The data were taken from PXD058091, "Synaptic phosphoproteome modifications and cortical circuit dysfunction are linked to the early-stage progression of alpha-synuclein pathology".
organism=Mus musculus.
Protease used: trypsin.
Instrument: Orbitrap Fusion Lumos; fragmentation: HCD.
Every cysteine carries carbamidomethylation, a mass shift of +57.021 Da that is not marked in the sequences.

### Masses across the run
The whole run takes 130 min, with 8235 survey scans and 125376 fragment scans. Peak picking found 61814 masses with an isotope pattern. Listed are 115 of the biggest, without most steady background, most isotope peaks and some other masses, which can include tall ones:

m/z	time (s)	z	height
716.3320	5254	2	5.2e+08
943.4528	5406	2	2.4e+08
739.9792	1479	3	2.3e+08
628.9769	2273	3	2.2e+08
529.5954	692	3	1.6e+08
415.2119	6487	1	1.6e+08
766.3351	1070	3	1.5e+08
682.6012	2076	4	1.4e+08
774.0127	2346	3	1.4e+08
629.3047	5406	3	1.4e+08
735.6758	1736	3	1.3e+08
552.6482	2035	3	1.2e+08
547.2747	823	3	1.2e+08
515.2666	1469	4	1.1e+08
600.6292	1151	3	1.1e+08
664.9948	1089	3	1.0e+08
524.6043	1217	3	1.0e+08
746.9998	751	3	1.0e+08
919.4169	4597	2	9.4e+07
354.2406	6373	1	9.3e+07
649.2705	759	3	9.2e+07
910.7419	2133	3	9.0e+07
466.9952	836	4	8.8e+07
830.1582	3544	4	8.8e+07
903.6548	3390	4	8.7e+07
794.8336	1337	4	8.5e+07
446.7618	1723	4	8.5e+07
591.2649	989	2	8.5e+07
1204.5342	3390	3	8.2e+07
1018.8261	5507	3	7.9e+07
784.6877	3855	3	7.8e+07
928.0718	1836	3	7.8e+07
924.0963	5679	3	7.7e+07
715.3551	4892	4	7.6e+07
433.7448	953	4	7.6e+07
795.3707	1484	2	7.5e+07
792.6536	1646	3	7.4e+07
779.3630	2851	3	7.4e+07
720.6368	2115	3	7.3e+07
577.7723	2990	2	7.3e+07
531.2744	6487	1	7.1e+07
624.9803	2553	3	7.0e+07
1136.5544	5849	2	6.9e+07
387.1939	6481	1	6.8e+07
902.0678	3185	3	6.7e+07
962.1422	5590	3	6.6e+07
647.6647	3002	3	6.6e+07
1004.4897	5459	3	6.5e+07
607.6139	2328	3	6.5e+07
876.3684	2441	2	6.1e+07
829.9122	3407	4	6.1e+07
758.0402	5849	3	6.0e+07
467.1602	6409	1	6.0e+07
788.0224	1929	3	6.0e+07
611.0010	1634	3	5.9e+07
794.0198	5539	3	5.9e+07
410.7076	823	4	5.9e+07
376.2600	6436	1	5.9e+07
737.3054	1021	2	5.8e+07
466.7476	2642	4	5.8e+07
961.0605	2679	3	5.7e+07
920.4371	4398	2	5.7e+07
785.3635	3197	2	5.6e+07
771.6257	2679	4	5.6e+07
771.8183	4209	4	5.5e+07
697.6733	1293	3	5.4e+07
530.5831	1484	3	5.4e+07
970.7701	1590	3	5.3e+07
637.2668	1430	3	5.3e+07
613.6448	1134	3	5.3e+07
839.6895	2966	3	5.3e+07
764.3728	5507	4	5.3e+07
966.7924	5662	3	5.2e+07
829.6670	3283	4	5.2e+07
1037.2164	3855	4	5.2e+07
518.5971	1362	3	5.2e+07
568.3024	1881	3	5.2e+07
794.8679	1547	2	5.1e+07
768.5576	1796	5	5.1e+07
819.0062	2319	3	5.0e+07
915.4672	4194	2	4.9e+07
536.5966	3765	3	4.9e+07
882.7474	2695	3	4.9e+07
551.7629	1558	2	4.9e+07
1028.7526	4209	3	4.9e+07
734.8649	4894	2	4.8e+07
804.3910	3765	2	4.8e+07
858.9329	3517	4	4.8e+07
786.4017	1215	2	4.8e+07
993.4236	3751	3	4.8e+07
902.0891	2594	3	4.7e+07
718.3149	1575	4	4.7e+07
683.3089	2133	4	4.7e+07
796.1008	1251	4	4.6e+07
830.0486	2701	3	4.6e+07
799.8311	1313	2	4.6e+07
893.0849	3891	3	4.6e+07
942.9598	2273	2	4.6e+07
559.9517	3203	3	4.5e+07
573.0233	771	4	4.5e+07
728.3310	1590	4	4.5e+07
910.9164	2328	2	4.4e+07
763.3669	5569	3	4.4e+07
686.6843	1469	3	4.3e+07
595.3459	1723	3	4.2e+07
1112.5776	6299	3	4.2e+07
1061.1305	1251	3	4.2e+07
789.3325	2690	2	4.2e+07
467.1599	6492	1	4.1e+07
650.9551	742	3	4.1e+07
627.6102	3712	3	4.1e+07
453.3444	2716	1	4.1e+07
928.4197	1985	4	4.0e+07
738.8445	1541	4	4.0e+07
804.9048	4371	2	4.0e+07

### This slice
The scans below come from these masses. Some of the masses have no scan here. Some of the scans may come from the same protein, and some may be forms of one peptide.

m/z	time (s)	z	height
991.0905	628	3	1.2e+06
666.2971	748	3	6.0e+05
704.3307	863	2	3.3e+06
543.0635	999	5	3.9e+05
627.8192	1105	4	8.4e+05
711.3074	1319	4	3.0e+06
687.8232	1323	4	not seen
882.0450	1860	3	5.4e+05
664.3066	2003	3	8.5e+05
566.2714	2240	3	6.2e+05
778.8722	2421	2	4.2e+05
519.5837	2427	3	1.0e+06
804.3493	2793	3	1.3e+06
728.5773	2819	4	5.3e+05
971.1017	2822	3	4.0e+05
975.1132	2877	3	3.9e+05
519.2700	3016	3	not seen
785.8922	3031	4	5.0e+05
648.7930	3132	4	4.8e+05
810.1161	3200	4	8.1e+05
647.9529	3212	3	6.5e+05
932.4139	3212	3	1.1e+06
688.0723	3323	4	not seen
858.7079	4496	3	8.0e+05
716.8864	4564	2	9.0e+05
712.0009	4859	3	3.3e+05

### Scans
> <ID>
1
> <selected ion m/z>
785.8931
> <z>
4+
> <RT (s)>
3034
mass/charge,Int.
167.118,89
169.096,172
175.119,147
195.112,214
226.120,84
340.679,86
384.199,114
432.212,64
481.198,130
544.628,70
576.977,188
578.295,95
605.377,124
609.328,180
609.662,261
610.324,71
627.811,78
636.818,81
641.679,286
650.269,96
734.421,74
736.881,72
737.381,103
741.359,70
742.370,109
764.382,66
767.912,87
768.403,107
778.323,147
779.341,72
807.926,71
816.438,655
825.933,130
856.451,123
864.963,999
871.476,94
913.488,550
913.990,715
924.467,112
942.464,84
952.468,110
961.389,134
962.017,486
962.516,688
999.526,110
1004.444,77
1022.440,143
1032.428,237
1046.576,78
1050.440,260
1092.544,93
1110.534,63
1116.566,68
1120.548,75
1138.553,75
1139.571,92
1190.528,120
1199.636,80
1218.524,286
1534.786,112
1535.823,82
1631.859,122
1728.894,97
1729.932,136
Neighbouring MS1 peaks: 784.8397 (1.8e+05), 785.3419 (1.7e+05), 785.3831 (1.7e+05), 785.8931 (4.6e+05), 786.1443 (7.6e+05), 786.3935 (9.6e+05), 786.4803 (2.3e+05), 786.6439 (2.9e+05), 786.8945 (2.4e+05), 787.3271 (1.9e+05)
Plausible peptides:
1. S[Phospho]RSAPAQGGSAPAPPPPPTHTVQHEGFLLR, 0.60
2. SRS[Phospho]APAQGGSAPAPPPPPTHTVQHEGFLLR, 0.40
The site of the modification is ambiguous.
Matched peaks (top candidate): internal-PP-CO = 167.118 | internal-AP = 169.096 | y1 = 175.119 | internal-PP = 195.112 | b7-H3PO4++ = 340.679 | b4-H3PO4 = 384.199 | b10-H2O++ = 481.198 | y14+++ = 544.628 | y15+++ = 576.977 | y5 = 605.377 | y16+++ = 609.328 | y16+++ M+1 = 609.662 | y17+++ = 641.679 | b6 = 650.269 | y6 = 734.421 | y13++ = 767.912 | b7 = 778.323 | y14-NH3++ = 807.926 | y14++ = 816.438 | y15-NH3++ = 856.451 | y15++ = 864.963 | y7 = 871.476 | y16++ = 913.488 | y16++ M+1 = 913.990 | b11-H3PO4 = 952.468 | b10-H2O = 961.389 | y17++ = 962.017 | y17++ M+1 = 962.516 | y8 = 999.526 | a11 = 1022.440 | b11-H2O = 1032.428 | b11 = 1050.440 | y21-NH3++ = 1116.566 | b13-H3PO4 = 1120.548 | a13 = 1190.528 | y10 = 1199.636 | b13 = 1218.524 | y14 = 1631.859 | y15 = 1728.894

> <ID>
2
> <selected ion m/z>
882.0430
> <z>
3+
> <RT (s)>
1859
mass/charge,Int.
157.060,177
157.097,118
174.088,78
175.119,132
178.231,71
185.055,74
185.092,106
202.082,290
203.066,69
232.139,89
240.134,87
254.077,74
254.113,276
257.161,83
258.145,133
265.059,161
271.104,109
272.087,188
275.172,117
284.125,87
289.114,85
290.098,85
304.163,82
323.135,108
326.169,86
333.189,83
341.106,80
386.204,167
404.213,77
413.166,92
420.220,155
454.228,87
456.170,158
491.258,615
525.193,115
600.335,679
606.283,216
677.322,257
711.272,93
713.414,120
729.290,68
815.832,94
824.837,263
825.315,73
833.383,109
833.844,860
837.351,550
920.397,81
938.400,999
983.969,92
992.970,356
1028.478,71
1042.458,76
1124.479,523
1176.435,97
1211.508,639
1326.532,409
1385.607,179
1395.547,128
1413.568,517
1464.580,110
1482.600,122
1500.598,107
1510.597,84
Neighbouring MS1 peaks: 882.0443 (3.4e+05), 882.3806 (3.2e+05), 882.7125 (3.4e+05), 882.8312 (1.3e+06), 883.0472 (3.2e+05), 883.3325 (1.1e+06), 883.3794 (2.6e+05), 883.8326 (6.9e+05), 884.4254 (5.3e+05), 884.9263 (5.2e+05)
Plausible peptides:
1. SNSSDAPGEESSSET[Phospho]EKEIPVEQK, 0.30
2. SNSSDAPGEESSS[Phospho]ETEKEIPVEQK, 0.25
3. SNSSDAPGEESS[Phospho]SETEKEIPVEQK, 0.20
4. SNSSDAPGEES[Phospho]SSETEKEIPVEQK, 0.15
The site of the modification is ambiguous.
Matched peaks (top candidate): a2 = 174.088 | b2-NH3 = 185.055 | b2 = 202.082 | y2-H2O = 257.161 | y2-NH3 = 258.145 | b3-H2O = 271.104 | b3-NH3 = 272.087 | y2 = 275.172 | internal-DAP = 284.125 | b3 = 289.114 | internal-SSD = 290.098 | internal-PVE = 326.169 | y3-H2O = 386.204 | y3 = 404.213 | internal-PGEE = 413.166 | internal-PVEQ = 454.228 | y5 = 600.335 | y6 = 713.414 | y18-H3PO4++ = 992.970

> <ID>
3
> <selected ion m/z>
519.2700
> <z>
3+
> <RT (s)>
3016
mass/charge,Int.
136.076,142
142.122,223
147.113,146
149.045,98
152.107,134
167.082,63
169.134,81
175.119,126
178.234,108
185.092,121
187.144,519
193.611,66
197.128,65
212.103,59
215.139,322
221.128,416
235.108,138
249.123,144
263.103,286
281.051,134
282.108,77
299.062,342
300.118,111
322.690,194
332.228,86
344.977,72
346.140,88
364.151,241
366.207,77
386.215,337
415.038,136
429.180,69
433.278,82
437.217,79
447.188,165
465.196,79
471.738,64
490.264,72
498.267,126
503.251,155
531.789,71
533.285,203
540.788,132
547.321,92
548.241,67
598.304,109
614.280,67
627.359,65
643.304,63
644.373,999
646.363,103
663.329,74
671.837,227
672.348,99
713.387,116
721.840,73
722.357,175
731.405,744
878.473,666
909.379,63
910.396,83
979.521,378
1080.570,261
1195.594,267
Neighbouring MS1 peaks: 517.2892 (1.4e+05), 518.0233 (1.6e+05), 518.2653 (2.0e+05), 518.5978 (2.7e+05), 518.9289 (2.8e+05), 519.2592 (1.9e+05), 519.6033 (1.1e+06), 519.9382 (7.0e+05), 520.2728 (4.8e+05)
Plausible peptides: unidentified

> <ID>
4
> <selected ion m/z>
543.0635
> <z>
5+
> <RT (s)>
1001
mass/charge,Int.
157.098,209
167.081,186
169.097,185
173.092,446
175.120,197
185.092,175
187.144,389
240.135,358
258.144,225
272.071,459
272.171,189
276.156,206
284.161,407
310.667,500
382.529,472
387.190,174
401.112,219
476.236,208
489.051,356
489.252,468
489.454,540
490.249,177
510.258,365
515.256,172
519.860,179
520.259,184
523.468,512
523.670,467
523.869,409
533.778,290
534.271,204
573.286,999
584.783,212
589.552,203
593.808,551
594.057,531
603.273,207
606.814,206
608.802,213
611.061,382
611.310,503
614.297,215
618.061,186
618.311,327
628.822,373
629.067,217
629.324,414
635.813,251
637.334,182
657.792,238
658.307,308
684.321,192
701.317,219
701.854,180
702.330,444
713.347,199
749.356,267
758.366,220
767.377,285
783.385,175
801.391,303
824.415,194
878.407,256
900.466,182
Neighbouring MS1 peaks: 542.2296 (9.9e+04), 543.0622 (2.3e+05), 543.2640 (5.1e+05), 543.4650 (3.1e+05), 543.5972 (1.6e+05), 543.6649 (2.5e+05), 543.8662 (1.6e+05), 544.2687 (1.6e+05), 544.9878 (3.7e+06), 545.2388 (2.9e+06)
Plausible peptides: unassigned

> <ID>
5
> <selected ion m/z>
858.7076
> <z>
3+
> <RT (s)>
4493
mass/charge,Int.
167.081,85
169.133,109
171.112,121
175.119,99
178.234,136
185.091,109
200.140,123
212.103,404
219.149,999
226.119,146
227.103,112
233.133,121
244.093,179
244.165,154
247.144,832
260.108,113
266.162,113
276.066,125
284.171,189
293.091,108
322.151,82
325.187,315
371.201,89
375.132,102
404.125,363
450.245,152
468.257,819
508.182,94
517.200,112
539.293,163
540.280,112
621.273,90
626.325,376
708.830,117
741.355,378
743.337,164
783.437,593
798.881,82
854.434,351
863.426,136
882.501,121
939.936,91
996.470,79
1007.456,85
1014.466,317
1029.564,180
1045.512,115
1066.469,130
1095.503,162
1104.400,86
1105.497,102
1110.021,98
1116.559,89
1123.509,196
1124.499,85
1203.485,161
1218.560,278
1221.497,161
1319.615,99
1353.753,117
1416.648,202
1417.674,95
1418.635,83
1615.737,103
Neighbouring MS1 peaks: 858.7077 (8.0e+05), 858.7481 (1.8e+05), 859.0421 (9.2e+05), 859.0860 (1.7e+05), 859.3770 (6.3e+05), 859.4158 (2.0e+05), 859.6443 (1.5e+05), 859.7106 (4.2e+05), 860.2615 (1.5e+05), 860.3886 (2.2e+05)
Plausible peptides:
1. VFVCDQLES[Phospho]PTGFCLDSAPSHK, 0.99
Matched peaks: internal-PS-H2O = 167.081 | internal-PS = 185.091 | a2 = 219.149 | y4-NH3++ = 226.119 | internal-DQ = 244.093 | b2 = 247.144 | internal-VC = 260.108 | y2-H2O = 266.162 | internal-CD = 276.066 | y2 = 284.171 | internal-PSH = 322.151 | y3 = 371.201 | internal-VCD = 375.132 | internal-CDQ = 404.125 | y4-H2O = 450.245 | y4 = 468.257 | y5 = 539.293 | b5 = 621.273 | y6 = 626.325 | y13++ = 708.830 | y7 = 741.355 | y14-H3PO4++ = 743.337 | y8 = 854.434 | y9-H2O = 996.470 | y9 = 1014.466 | y11 = 1218.560 | y12 = 1319.615 | y13 = 1416.648

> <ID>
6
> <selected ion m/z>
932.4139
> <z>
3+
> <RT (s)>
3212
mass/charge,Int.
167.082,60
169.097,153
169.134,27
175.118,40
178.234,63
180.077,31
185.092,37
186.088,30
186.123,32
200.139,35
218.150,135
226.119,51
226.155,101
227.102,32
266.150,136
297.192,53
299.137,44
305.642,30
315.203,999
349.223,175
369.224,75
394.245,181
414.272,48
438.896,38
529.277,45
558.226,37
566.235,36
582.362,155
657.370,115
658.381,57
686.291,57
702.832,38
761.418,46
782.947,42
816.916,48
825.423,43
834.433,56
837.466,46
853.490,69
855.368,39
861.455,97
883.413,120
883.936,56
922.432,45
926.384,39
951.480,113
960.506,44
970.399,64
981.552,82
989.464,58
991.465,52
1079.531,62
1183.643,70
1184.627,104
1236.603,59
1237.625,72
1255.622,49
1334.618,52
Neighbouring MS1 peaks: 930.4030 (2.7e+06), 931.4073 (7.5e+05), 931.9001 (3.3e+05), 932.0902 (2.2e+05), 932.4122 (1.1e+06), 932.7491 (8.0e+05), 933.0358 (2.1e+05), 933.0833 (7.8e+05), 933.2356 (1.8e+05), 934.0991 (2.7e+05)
Plausible peptides:
1. KPPAPPS[Phospho]PVQSQS[Phospho]PSTNWS[Phospho]PAVPAK, 0.75
2. KPPAPPS[Phospho]PVQS[Phospho]QSPSTNWS[Phospho]PAVPAK, 0.10
The site of the modification is ambiguous.
Matched peaks (top candidate): internal-PS-H2O = 167.082 | internal-PA = 169.097 | internal-PS = 185.092 | y2-H2O = 200.139 | y2 = 218.150 | b2 = 226.155 | internal-PPA = 266.150 | y3-H2O = 297.192 | y3 = 315.203 | b4 = 394.245 | y4 = 414.272 | y6 = 582.362 | b7-H3PO4 = 657.370 | internal-PPS[Phospho]PVQ = 686.291 | y8-H3PO4 = 837.466 | b9-H3PO4 = 853.490 | b9 = 951.480 | b10-H3PO4 = 981.552 | b10 = 1079.531 | y12 = 1334.618

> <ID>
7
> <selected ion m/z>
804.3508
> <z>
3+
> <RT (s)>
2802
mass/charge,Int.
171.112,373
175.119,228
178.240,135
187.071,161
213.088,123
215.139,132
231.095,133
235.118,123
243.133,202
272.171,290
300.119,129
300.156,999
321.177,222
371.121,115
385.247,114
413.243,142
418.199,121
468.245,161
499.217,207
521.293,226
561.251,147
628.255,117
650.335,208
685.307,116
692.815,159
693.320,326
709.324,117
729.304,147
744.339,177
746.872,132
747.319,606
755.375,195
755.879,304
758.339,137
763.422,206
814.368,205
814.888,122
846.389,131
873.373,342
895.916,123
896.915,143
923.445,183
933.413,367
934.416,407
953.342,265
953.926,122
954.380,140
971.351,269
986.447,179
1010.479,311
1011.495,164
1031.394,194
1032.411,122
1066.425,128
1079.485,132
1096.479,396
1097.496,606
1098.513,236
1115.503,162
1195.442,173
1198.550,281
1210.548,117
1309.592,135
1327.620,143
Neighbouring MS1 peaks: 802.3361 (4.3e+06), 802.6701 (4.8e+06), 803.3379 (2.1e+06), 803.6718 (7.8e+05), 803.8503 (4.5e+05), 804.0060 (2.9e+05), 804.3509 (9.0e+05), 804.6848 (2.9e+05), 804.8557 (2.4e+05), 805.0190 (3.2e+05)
Plausible peptides:
1. ESSRSS[Phospho]QEIETSSCLESLSSK, 0.25
2. ESSRS[Phospho]SQEIETSSCLESLSSK, 0.25
3. ESS[Phospho]RSSQEIETSSCLESLSSK, 0.25
4. ES[Phospho]SRSSQEIETSSCLESLSSK, 0.20
The site of the modification is ambiguous.
Matched peaks (top candidate): y3 = 321.177 | y5 = 521.293 | y6 = 650.335 | b7-H3PO4 = 744.339 | y7 = 763.422 | b8-H3PO4 = 873.373 | y8 = 923.445 | b8-H2O = 953.342 | b8 = 971.351 | b9-H3PO4 = 986.447 | y9 = 1010.479 | b9-H2O = 1066.425 | y10-H2O = 1079.485 | y10 = 1097.496 | b10-H3PO4 = 1115.503 | b10-H2O = 1195.442 | y11 = 1198.550 | y12-H2O = 1309.592 | y12 = 1327.620

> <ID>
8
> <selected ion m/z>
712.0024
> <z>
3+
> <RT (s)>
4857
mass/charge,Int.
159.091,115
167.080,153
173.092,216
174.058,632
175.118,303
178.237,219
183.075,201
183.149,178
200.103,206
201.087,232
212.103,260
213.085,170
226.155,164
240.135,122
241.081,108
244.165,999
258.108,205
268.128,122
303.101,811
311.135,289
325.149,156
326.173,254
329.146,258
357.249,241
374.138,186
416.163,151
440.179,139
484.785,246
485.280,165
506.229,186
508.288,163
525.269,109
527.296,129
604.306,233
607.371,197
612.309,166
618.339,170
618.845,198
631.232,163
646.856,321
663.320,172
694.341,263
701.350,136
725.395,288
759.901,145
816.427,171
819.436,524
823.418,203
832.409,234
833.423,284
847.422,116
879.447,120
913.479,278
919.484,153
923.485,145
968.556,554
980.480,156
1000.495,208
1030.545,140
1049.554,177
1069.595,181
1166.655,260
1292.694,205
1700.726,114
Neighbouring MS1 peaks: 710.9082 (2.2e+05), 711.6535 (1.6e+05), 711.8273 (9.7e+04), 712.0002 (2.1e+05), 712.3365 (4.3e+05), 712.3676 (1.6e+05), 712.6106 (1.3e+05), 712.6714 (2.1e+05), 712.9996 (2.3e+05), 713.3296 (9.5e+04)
Plausible peptides:
1. [Acetyl]-MEAQELGS[Phospho]PTPTYHLLPK, 0.99
Matched peaks: b1 = 174.058 | y2-H2O = 226.155 | y2 = 244.165 | b2 = 303.101 | internal-EAQ-H2O = 311.135 | internal-EAQ = 329.146 | y3 = 357.249 | b3 = 374.138 | y8++ = 484.785 | internal-YHLL = 527.296 | internal-PTYHL = 612.309 | y11-H3PO4++ = 618.339 | y11-H3PO4++ M+1 = 618.845 | b5 = 631.232 | y12-H3PO4++ = 646.856 | internal-PTYHLL = 725.395 | y8 = 968.556 | y9 = 1069.595 | y10 = 1166.655 | y12-H3PO4 = 1292.694

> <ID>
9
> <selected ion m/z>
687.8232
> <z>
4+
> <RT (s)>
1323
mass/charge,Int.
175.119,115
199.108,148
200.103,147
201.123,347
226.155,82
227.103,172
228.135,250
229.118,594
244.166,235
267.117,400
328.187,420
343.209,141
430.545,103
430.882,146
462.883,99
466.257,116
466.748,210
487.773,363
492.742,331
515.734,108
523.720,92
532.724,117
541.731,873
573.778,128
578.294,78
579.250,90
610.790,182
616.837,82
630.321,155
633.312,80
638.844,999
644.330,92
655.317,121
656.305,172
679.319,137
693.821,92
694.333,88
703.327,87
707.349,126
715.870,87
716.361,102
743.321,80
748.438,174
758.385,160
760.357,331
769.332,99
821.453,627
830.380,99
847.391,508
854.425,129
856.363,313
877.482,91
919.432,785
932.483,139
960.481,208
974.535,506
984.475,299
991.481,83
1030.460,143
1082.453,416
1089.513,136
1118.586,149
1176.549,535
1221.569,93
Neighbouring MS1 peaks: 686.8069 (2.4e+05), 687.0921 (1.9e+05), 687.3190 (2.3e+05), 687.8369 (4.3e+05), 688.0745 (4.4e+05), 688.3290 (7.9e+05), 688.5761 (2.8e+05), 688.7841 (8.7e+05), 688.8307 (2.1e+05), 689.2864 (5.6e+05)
Plausible peptides:
1. ANQHTVKEDAGS[Phospho]PSQGSPETMQLKK, 0.30
2. ANQHT[Phospho]VKEDAGSPSQGSPETMQLKK, 0.25
The site of the modification is ambiguous.
Matched peaks (top candidate): y8++ = 487.773 | b12-H3PO4++ = 610.790 | b6-H2O = 633.312 | y13++ = 715.870 | y6 = 748.438 | y7 = 877.482 | y8 = 974.535 | y10 = 1118.586

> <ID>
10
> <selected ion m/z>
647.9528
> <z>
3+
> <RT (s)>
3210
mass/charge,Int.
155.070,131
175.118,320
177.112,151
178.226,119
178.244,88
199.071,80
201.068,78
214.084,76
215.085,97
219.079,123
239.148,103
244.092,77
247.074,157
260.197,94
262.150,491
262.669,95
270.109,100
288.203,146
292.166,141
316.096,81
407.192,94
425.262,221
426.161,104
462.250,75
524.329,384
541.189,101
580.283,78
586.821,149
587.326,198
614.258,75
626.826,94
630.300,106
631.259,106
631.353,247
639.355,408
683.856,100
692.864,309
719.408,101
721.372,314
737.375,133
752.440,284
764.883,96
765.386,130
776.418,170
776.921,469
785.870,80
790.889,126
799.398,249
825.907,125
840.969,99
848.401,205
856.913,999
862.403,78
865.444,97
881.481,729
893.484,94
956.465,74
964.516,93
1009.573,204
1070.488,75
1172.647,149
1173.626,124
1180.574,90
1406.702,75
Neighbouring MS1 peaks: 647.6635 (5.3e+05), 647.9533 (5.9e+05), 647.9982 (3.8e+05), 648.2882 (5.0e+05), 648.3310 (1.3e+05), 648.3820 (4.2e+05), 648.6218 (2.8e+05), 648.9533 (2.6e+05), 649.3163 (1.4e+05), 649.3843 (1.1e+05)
Plausible peptides:
1. MDS[Phospho]SGPDYKELDVHLR, 0.90
2. MDSS[Phospho]GPDYKELDVHLR, 0.05
The site of the modification is ambiguous.
Matched peaks (top candidate): y1 = 175.118 | a2 = 219.079 | b2 = 247.074 | y4++ = 262.669 | internal-GPD = 270.109 | y2 = 288.203 | internal-YK = 292.166 | b3-H3PO4 = 316.096 | internal-DYK = 407.192 | y3 = 425.262 | y4 = 524.329 | y9++ = 586.821 | y9++ M+1 = 587.326 | y5 = 639.355 | y11-H2O++ = 683.856 | y11++ = 692.864 | y12++ = 721.372 | y6 = 752.440 | y13++ = 764.883 | y13++ M+1 = 765.386 | y14-H3PO4++ = 799.398 | y14++ = 848.401 | y15-H3PO4++ = 856.913 | y7 = 881.481 | y8 = 1009.573 | y9 = 1172.647

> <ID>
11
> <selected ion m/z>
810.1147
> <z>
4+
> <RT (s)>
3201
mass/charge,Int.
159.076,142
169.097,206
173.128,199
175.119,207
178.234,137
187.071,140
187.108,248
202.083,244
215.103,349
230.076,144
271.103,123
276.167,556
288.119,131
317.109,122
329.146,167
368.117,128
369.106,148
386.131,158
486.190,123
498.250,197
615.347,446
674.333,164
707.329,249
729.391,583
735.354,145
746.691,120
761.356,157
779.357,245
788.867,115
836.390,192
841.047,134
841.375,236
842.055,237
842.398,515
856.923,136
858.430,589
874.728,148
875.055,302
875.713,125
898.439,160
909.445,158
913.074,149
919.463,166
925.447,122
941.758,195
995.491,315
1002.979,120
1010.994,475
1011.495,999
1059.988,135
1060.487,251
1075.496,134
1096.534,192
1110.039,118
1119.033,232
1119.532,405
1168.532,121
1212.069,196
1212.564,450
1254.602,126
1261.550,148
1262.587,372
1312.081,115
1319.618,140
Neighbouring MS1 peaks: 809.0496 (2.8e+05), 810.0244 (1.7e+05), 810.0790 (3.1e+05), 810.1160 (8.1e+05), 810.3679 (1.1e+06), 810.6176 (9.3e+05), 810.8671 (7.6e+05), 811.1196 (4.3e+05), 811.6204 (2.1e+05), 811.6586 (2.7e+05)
Plausible peptides:
1. VDNSSLTGESEPQT[Phospho]RSPEFTHENPLETR, 0.50
2. VDNSSLTGESEPQTRS[Phospho]PEFTHENPLETR, 0.45
The site of the modification is ambiguous.
Matched peaks (top candidate): internal-TG = 159.076 | y1 = 175.119 | internal-GE = 187.071 | a2 = 187.108 | internal-NS = 202.083 | b2 = 215.103 | internal-DN = 230.076 | y2 = 276.167 | internal-TGE = 288.119 | internal-DNS = 317.109 | b3 = 329.146 | b5-NH3 = 486.190 | y8++ = 498.250 | y5 = 615.347 | y6 = 729.391 | y12++ = 735.354 | y21+++ = 841.047 | y21+++ M+1 = 841.375 | y14++ = 856.923 | y7 = 858.430 | y22+++ = 874.728 | y22+++ M+1 = 875.055 | y15-H3PO4++ = 898.439 | y8 = 995.491 | y17-H3PO4++ = 1010.994 | y17-H3PO4++ M+1 = 1011.495 | y17++ = 1059.988 | y17++ M+1 = 1060.487 | y9 = 1096.534 | y19-H3PO4++ = 1119.033 | y19-H3PO4++ M+1 = 1119.532 | y21-H3PO4++ = 1212.069 | y21-H3PO4++ M+1 = 1212.564 | y22-H3PO4++ = 1262.587

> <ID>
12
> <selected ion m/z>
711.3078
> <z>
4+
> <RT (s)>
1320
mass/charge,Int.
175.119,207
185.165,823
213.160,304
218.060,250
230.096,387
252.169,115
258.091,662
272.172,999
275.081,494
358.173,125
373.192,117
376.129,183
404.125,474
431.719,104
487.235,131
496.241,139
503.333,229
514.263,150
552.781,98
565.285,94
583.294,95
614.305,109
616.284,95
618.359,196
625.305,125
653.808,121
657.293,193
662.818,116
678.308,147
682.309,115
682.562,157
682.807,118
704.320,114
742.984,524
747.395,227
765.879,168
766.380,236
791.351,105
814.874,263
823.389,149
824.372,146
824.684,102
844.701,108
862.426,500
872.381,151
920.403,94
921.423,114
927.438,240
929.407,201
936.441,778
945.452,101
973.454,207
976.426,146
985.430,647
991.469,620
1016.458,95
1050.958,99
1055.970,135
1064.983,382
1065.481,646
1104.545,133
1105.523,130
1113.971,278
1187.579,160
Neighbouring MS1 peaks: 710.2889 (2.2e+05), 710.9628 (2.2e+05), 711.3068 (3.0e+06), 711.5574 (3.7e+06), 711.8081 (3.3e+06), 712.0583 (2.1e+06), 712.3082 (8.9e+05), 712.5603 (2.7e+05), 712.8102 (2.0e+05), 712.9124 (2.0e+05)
Plausible peptides:
1. VLCGGEPCPEN[Deamidated]GRS[Phospho]PGSVSTHHSSPR, 0.90
Matched peaks: y1 = 175.119 | a2 = 185.165 | b2 = 213.160 | internal-CG = 218.060 | internal-PC-CO = 230.096 | internal-PC = 258.091 | y2 = 272.172 | internal-CGG = 275.081 | b3 = 373.192 | internal-CGGE = 404.125 | b5 = 487.235 | y5-H2O = 565.285 | y5 = 583.294 | b6 = 616.284 | y18+++ = 657.293 | y20+++ = 742.984 | y15-H3PO4++ = 765.879 | y15-H3PO4++ M+1 = 766.380 | y15++ = 814.874 | y16-H3PO4++ = 823.389 | y16++ = 872.381 | y18-H3PO4++ = 936.441 | y18-H2O++ = 976.426 | y18++ = 985.430 | y19-H3PO4++ = 1016.458 | y20-H3PO4++ = 1064.983 | y20-H3PO4++ M+1 = 1065.481 | y20++ = 1113.971

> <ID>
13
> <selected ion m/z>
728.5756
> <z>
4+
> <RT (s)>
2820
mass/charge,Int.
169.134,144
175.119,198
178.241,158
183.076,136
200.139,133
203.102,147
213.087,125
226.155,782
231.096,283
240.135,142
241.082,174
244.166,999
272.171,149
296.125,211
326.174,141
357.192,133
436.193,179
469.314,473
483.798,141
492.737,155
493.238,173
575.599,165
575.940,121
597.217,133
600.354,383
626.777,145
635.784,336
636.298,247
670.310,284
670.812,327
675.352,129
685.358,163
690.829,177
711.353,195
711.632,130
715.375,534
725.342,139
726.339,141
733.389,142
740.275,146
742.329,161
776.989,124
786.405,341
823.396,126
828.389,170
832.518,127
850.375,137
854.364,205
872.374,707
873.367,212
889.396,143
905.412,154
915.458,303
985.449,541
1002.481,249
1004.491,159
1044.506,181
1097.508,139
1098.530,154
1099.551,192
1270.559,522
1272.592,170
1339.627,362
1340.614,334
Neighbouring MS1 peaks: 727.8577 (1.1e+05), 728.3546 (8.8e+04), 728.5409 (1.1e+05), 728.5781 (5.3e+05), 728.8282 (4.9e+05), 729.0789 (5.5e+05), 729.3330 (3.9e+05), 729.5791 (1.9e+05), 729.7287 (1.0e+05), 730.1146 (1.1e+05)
Plausible peptides:
1. QADSETKEIITEEPS[Phospho]EEEADMPKPK, 0.90
Matched peaks: b2-NH3 = 183.076 | internal-ET-CO = 203.102 | internal-ET-H2O = 213.087 | y2-H2O = 226.155 | internal-ET = 231.096 | y2 = 244.166 | b8-H2O++ = 436.193 | y4 = 469.314 | b9-H2O++ = 492.737 | b9-H2O++ M+1 = 493.238 | y5 = 600.354 | y12-H3PO4++ = 670.310 | y12-H3PO4++ M+1 = 670.812 | y6 = 715.375 | b7-H2O = 742.329 | y7 = 786.405 | b8-NH3 = 872.374 | b8 = 889.396 | y8 = 915.458 | b9-NH3 = 985.449 | b9 = 1002.481 | y9 = 1044.506 | b10-NH3 = 1098.530 | y12-H3PO4 = 1339.627

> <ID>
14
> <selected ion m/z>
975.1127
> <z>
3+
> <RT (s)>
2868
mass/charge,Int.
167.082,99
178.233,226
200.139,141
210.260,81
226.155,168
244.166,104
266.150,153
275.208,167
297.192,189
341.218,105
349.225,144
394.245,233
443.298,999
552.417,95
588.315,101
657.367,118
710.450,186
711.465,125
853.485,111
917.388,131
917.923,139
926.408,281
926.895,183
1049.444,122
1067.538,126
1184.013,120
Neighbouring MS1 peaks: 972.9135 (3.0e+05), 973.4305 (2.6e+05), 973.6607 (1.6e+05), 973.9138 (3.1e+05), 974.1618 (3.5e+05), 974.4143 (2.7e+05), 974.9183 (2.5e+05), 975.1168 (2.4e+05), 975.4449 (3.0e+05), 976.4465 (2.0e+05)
Plausible peptides:
1. KPPAPPS[Phospho]PVQSQS[Phospho]PSTNWS[Phospho]PAVPAKK, 0.35
2. KPPAPPS[Phospho]PVQS[Phospho]QSPSTNWS[Phospho]PAVPAKK, 0.10
3. KPPAPPS[Phospho]PVQSQSPS[Phospho]TNWS[Phospho]PAVPAKK, 0.10
4. KPPAPPS[Phospho]PVQS[Phospho]QS[Phospho]PSTNWSPAVPAKK, 0.05
The site of the modification is ambiguous.
Matched peaks (top candidate): internal-AK = 200.139 | b2 = 226.155 | internal-PPA = 266.150 | y2 = 275.208 | internal-PAK = 297.192 | b4 = 394.245 | y4 = 443.298 | b7-H3PO4 = 657.367 | y7 = 710.450 | b9-H3PO4 = 853.485

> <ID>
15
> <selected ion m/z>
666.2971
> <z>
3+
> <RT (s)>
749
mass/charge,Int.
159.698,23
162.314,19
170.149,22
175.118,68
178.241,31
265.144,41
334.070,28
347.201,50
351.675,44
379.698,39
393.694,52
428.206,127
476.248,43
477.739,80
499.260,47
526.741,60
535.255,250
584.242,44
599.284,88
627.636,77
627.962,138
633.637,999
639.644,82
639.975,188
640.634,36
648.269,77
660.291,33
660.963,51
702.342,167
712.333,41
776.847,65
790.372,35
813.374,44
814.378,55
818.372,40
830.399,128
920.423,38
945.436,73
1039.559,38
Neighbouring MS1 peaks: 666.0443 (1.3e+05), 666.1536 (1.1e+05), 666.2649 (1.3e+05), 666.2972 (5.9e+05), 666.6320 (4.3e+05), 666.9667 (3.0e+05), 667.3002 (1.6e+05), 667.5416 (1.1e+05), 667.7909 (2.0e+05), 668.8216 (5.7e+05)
Plausible peptides:
1. RSERQES[Phospho]VDQPEETAR, 0.95
Matched peaks: y1 = 175.118 | b4++ = 265.144 | y3 = 347.201 | y6++ = 351.675 | b6++ = 393.694 | b7-H3PO4++ = 428.206 | y4 = 476.248 | b8-H3PO4++ = 477.739 | b9-H3PO4++ = 535.255 | b9++ = 584.242 | b10-H3PO4++ = 599.284 | parent-H3PO4+++ = 633.637 | b10++ = 648.269 | parent-H2O+++ = 660.291 | y6 = 702.342 | b12-H3PO4++ = 712.333 | b13-H3PO4++ = 776.847 | y7-NH3 = 813.374 | y7 = 830.399 | y8 = 945.436

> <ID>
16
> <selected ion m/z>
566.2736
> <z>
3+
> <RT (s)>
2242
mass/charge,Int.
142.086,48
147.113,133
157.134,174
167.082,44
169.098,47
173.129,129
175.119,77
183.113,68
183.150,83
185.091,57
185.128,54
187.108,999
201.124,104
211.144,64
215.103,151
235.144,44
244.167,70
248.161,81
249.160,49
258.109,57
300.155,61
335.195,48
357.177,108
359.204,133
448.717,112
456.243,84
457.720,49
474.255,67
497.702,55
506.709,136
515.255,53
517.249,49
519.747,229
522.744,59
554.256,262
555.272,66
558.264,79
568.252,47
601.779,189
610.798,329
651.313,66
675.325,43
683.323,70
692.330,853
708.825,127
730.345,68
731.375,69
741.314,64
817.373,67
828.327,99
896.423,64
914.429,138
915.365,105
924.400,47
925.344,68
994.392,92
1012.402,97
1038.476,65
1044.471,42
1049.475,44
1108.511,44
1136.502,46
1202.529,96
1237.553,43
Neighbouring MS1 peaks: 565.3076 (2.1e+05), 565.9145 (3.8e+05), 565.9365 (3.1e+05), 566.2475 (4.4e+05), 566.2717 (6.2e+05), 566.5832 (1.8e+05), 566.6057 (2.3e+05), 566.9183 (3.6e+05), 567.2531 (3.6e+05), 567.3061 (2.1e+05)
Plausible peptides:
1. VTSSVPLPSGGTSS[Phospho]PSR at M+1, 0.70
2. VTSSVPLPSGGTS[Phospho]SPSR at M+1, 0.20
The site of the modification is ambiguous.
Matched peaks (top candidate): a2 = 173.129 | y1 = 175.119 | b2-H2O = 183.113 | b2 = 201.124 | b4-H2O = 357.177 | y3 = 359.204 | b5-H2O = 456.243 | y10-H3PO4++ = 457.720 | b5 = 474.255 | y10-H2O++ = 497.702 | y10++ = 506.709 | y5-H3PO4 = 515.255 | y8-H3PO4 = 730.345 | y9-H3PO4 = 817.373 | y8 = 828.327 | y10-H3PO4 = 914.429 | y9 = 915.365 | y10-H2O = 994.392 | y10 = 1012.402

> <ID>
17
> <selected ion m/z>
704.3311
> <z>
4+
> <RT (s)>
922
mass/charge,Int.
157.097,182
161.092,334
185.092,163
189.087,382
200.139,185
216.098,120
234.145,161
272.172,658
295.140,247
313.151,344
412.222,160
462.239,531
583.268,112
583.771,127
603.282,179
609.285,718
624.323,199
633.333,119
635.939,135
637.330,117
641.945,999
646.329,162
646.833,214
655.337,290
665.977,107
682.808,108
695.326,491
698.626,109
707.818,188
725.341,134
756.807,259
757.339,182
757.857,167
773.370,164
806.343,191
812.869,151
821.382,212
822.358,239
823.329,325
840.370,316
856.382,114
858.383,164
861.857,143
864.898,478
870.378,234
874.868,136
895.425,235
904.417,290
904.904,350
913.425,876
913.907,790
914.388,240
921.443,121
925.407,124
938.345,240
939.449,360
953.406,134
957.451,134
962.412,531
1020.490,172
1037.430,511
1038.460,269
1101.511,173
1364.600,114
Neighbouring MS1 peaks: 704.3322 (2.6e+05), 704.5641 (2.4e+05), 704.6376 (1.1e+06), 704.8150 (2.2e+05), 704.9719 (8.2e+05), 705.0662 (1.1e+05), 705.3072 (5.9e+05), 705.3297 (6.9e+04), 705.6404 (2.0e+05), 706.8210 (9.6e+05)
Plausible peptides: no reliable match

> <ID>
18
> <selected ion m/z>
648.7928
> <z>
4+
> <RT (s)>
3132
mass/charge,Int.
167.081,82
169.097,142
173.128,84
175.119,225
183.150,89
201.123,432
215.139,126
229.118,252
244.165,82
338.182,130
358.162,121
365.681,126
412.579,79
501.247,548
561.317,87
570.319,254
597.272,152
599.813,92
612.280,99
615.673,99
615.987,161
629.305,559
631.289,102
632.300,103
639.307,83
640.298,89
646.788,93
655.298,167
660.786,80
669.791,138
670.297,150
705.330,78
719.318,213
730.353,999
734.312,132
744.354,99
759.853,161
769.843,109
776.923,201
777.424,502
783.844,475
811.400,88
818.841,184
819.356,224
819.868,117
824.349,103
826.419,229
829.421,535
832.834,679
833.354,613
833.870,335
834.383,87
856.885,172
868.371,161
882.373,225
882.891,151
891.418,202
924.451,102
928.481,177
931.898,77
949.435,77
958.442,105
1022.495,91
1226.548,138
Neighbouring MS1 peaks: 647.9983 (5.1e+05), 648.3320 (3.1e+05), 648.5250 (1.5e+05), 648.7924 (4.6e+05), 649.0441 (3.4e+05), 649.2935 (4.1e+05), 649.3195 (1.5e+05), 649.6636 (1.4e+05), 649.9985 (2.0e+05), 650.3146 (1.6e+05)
Plausible peptides:
1. VEELDESRHMT[Phospho]QEVVTQYYR, 0.70
2. VEELDES[Phospho]RHMTQEVVTQYYR, 0.25
The site of the modification is ambiguous.
Matched peaks (top candidate): y1 = 175.119 | a2 = 201.123 | b2 = 229.118 | y2 = 338.182 | b3 = 358.162 | y5++ = 365.681 | y3 = 501.247 | y4-NH3 = 612.280 | y4 = 629.305 | b12-H3PO4++ = 719.318 | y5 = 730.353 | b13-H3PO4++ = 783.844 | y6 = 829.421 | b13++ = 832.834 | b14++ = 882.373 | y7 = 928.481 | b15++ = 931.898 | b8 = 958.442 | b10 = 1226.548

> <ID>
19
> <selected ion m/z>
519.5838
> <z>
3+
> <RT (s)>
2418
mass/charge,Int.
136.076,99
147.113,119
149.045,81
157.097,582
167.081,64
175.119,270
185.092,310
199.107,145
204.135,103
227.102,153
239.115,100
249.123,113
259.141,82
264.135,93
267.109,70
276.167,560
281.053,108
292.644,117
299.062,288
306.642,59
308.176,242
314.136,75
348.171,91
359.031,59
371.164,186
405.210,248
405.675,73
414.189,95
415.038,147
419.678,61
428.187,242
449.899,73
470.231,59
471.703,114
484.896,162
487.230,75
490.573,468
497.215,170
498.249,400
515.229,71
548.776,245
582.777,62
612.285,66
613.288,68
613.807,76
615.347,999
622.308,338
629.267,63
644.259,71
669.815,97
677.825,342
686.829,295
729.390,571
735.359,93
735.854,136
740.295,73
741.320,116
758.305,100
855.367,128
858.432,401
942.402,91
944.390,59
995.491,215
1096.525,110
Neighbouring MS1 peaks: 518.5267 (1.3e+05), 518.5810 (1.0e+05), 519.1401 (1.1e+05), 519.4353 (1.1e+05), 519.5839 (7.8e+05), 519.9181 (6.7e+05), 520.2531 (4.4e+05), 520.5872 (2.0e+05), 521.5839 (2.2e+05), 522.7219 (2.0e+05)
Plausible peptides:
1. SPEFTHENPLETR, 0.99
Matched peaks: a2 = 157.097 | b2-H2O = 167.081 | y1 = 175.119 | b2 = 185.092 | internal-PE-CO = 199.107 | internal-PE = 227.102 | internal-TH = 239.115 | internal-FT = 249.123 | y2-NH3 = 259.141 | internal-HE = 267.109 | y2 = 276.167 | y5++ = 308.176 | b3 = 314.136 | y3 = 405.210 | b7-H2O++ = 405.675 | b8++ = 471.703 | y12+++ = 490.573 | y8++ = 498.249 | internal-EFTH = 515.229 | y9++ = 548.776 | y5 = 615.347 | y10++ = 622.308 | y11-H2O++ = 677.825 | y11++ = 686.829 | y6 = 729.390 | y12++ = 735.359 | y12++ M+1 = 735.854 | internal-PEFTHE = 741.320 | y7 = 858.432 | b8 = 942.402 | y8 = 995.491

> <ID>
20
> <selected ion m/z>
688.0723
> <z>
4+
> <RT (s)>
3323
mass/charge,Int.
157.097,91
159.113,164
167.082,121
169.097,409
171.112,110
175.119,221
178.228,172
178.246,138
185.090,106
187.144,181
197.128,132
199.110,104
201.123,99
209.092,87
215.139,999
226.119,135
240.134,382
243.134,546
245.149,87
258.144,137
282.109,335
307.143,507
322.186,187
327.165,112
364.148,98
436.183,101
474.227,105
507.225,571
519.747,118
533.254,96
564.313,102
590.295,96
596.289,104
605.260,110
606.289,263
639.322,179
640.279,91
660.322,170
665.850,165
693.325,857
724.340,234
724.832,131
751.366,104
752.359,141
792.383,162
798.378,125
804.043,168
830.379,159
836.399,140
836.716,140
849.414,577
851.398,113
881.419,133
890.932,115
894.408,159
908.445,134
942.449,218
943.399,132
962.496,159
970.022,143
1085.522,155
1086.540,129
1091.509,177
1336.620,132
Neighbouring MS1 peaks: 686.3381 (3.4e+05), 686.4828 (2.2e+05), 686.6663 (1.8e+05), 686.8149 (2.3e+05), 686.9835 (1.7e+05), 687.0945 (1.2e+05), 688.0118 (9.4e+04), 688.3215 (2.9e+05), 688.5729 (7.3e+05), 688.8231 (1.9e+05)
Plausible peptides:
1. LEPAASSLS[Phospho]PDHKNMEIGVSVAECK, 0.70
2. LEPAASS[Phospho]LSPDHKNMEIGVSVAECK, 0.15
3. LEPAAS[Phospho]SLSPDHKNMEIGVSVAECK, 0.10
The site of the modification is ambiguous.
Matched peaks (top candidate): internal-GV = 157.097 | internal-PA = 169.097 | internal-IG = 171.112 | internal-SL = 201.123 | a2 = 215.139 | internal-PAA = 240.134 | b2 = 243.134 | internal-SVA = 258.144 | y2 = 307.143 | internal-PAAS = 327.165 | y3 = 436.183 | y4 = 507.225 | y5 = 606.289 | y6 = 693.325 | y13-NH3++ = 724.340 | y7 = 792.383 | y22+++ = 804.043 | y8 = 849.414 | y9 = 962.496 | y20-H3PO4++ = 1085.522 | y12 = 1336.620

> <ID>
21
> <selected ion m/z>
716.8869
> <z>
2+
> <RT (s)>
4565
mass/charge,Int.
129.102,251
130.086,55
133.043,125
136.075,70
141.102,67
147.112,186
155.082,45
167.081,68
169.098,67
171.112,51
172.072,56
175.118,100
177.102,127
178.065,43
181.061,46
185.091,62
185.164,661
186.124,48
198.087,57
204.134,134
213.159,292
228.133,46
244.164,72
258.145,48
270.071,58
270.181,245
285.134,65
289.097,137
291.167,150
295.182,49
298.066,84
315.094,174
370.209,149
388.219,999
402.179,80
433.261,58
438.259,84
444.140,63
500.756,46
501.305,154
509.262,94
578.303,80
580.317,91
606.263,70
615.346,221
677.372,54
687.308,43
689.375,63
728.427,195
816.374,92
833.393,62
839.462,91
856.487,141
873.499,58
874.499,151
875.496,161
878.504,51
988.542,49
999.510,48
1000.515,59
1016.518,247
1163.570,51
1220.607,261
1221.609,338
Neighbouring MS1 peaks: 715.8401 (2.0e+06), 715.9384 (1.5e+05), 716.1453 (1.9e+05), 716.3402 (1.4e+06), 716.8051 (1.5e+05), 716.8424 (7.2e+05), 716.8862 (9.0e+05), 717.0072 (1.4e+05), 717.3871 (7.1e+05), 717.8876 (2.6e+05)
Plausible peptides:
1. VLGFCQLNLPSGK, 0.99
Matched peaks: y1-H2O = 129.102 | y1-NH3 = 130.086 | C(cam) immonium = 133.043 | y1 = 147.112 | internal-PS-H2O = 167.081 | internal-LG = 171.112 | internal-PS = 185.091 | a2 = 185.164 | y2-H2O = 186.124 | y2 = 204.134 | b2 = 213.159 | internal-LN = 228.133 | b3 = 270.181 | internal-CQ = 289.097 | y3 = 291.167 | y4-H2O = 370.209 | y4 = 388.219 | internal-CQL = 402.179 | y5 = 501.305 | y6 = 615.346 | y7 = 728.427 | y8-NH3 = 839.462 | y8 = 856.487 | y9 = 1016.518 | y11 = 1220.607 | y11 M+1 = 1221.609

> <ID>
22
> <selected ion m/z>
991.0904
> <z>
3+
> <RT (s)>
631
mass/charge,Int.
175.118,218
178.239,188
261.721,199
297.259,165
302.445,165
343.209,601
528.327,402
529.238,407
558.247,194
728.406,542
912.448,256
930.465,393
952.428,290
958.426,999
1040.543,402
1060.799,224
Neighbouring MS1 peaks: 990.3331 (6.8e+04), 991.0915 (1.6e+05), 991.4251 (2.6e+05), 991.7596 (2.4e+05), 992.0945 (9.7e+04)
Plausible peptides: no reliable match

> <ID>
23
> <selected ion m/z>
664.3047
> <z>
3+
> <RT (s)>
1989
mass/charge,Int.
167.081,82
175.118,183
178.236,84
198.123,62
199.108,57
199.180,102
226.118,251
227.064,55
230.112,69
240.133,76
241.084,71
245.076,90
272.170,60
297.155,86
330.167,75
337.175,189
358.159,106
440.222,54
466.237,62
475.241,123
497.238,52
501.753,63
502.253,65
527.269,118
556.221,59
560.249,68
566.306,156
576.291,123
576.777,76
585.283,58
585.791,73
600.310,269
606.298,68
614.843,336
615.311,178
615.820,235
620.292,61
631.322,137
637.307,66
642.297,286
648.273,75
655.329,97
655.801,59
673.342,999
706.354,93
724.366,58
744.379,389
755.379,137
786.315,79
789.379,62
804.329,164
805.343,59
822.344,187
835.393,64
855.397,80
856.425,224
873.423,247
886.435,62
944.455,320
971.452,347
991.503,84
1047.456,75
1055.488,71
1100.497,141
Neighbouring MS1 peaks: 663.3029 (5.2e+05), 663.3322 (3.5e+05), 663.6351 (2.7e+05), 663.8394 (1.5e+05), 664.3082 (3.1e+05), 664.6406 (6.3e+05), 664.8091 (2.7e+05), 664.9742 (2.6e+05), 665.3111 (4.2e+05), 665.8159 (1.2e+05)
Plausible peptides:
1. KSS[Phospho]PPASSPQAEAPTGGWR, 0.75
2. KS[Phospho]SPPASSPQAEAPTGGWR, 0.20
The site of the modification is ambiguous.
Matched peaks (top candidate): y1 = 175.118 | b2-H2O = 198.123 | b2-NH3 = 199.108 | internal-PQ = 226.118 | b5-H3PO4++ = 240.133 | internal-PQA = 297.155 | y6++ = 337.175 | y4 = 475.241 | internal-PQAEA = 497.238 | y5 = 576.291 | y11-NH3++ = 576.777 | y11++ = 585.283 | y12-NH3++ = 620.292 | b6 = 648.273 | y6-H2O = 655.329 | y6 = 673.342 | b8-H3PO4 = 724.366 | y7 = 744.379 | b8-H2O = 804.329 | b8 = 822.344 | y8-H2O = 855.397 | y8 = 873.423 | y9 = 944.455 | b10 = 1047.456 | y10-NH3 = 1055.488 | b11-H2O = 1100.497

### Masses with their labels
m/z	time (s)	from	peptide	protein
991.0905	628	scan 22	unassigned	-
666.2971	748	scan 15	RSERQES[Phospho]VDQPEETAR	Sptbn4
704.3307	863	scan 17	unassigned	-
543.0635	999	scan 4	unassigned	-
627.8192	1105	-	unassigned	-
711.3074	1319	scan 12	VLCGGEPCPEN[Deamidated]GRS[Phospho]PGSVSTHHSSPR	Magi2
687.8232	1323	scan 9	ANQHTVKEDAGS[Phospho]PSQGSPETMQLKK (only a guess)	Slc7a6, if the peptide is right
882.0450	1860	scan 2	SNSSDAPGEESSSET[Phospho]EKEIPVEQK (site uncertain)	Ddx21
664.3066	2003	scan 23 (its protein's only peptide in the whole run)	KSS[Phospho]PPASSPQAEAPTGGWR (site uncertain)	GRK6 (rests on one peptide)
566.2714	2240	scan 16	VTSSVPLPSGGTSS[Phospho]PSR at M+1 (site uncertain)	Snx17
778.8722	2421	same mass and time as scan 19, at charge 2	SPEFTHENPLETR	Atp1a2
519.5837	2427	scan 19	SPEFTHENPLETR	Atp1a2
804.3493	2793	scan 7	ESSRSS[Phospho]QEIETSSCLESLSSK (site uncertain)	Sipa1l1
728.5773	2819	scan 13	QADSETKEIITEEPS[Phospho]EEEADMPKPK	Ddx21
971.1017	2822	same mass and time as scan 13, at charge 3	QADSETKEIITEEPS[Phospho]EEEADMPKPK	Ddx21
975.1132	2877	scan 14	KPPAPPS[Phospho]PVQSQS[Phospho]PSTNWS[Phospho]PAVPAKK (only a guess)	Srrm1, if the peptide is right
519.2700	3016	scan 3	unassigned	-
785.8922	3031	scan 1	S[Phospho]RSAPAQGGSAPAPPPPPTHTVQHEGFLLR (site uncertain)	Sptbn4
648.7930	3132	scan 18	VEELDESRHMT[Phospho]QEVVTQYYR (site uncertain)	Nlk
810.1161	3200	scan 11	VDNSSLTGESEPQT[Phospho]RSPEFTHENPLETR (site uncertain)	Atp1a2
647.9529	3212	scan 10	MDS[Phospho]SGPDYKELDVHLR (site uncertain)	Magi2
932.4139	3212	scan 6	KPPAPPS[Phospho]PVQSQS[Phospho]PSTNWS[Phospho]PAVPAK (site uncertain)	Srrm1
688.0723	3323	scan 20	LEPAASSLS[Phospho]PDHKNMEIGVSVAECK (site uncertain)	Pakap
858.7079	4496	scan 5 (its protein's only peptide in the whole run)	VFVCDQLES[Phospho]PTGFCLDSAPSHK	Clmn (rests on one peptide)
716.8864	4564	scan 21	VLGFCQLNLPSGK	Atp1a2
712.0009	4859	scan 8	[Acetyl]-MEAQELGS[Phospho]PTPTYHLLPK	Slc7a6

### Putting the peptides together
- Scans 1 and 15: 2 peptides of Spectrin beta chain (Sptbn4, Q8VIE5). These scans cover residues 2244-2259 and 2395-2424 of its 2561 residues.
- Scans 2 and 13: 2 peptides of Nucleolar RNA helicase 2 (Ddx21, Q9JIK5). These scans cover residues 104-128 and 233-256 of its 851 residues.
- Scans 10 and 12: 2 peptides of Membrane-associated guanylate kinase, WW and PDZ domain-containing protein 2 (Magi2, Q9WVQ1). These scans cover residues 766-781 and 861-886 of its 1275 residues.
- Scans 11, 19 and 21: 3 peptides of Sodium/potassium-transporting ATPase subunit alpha-2 (Atp1a2, Q6PIE5). These scans cover residues 211-238 and 549-561 of its 1020 residues.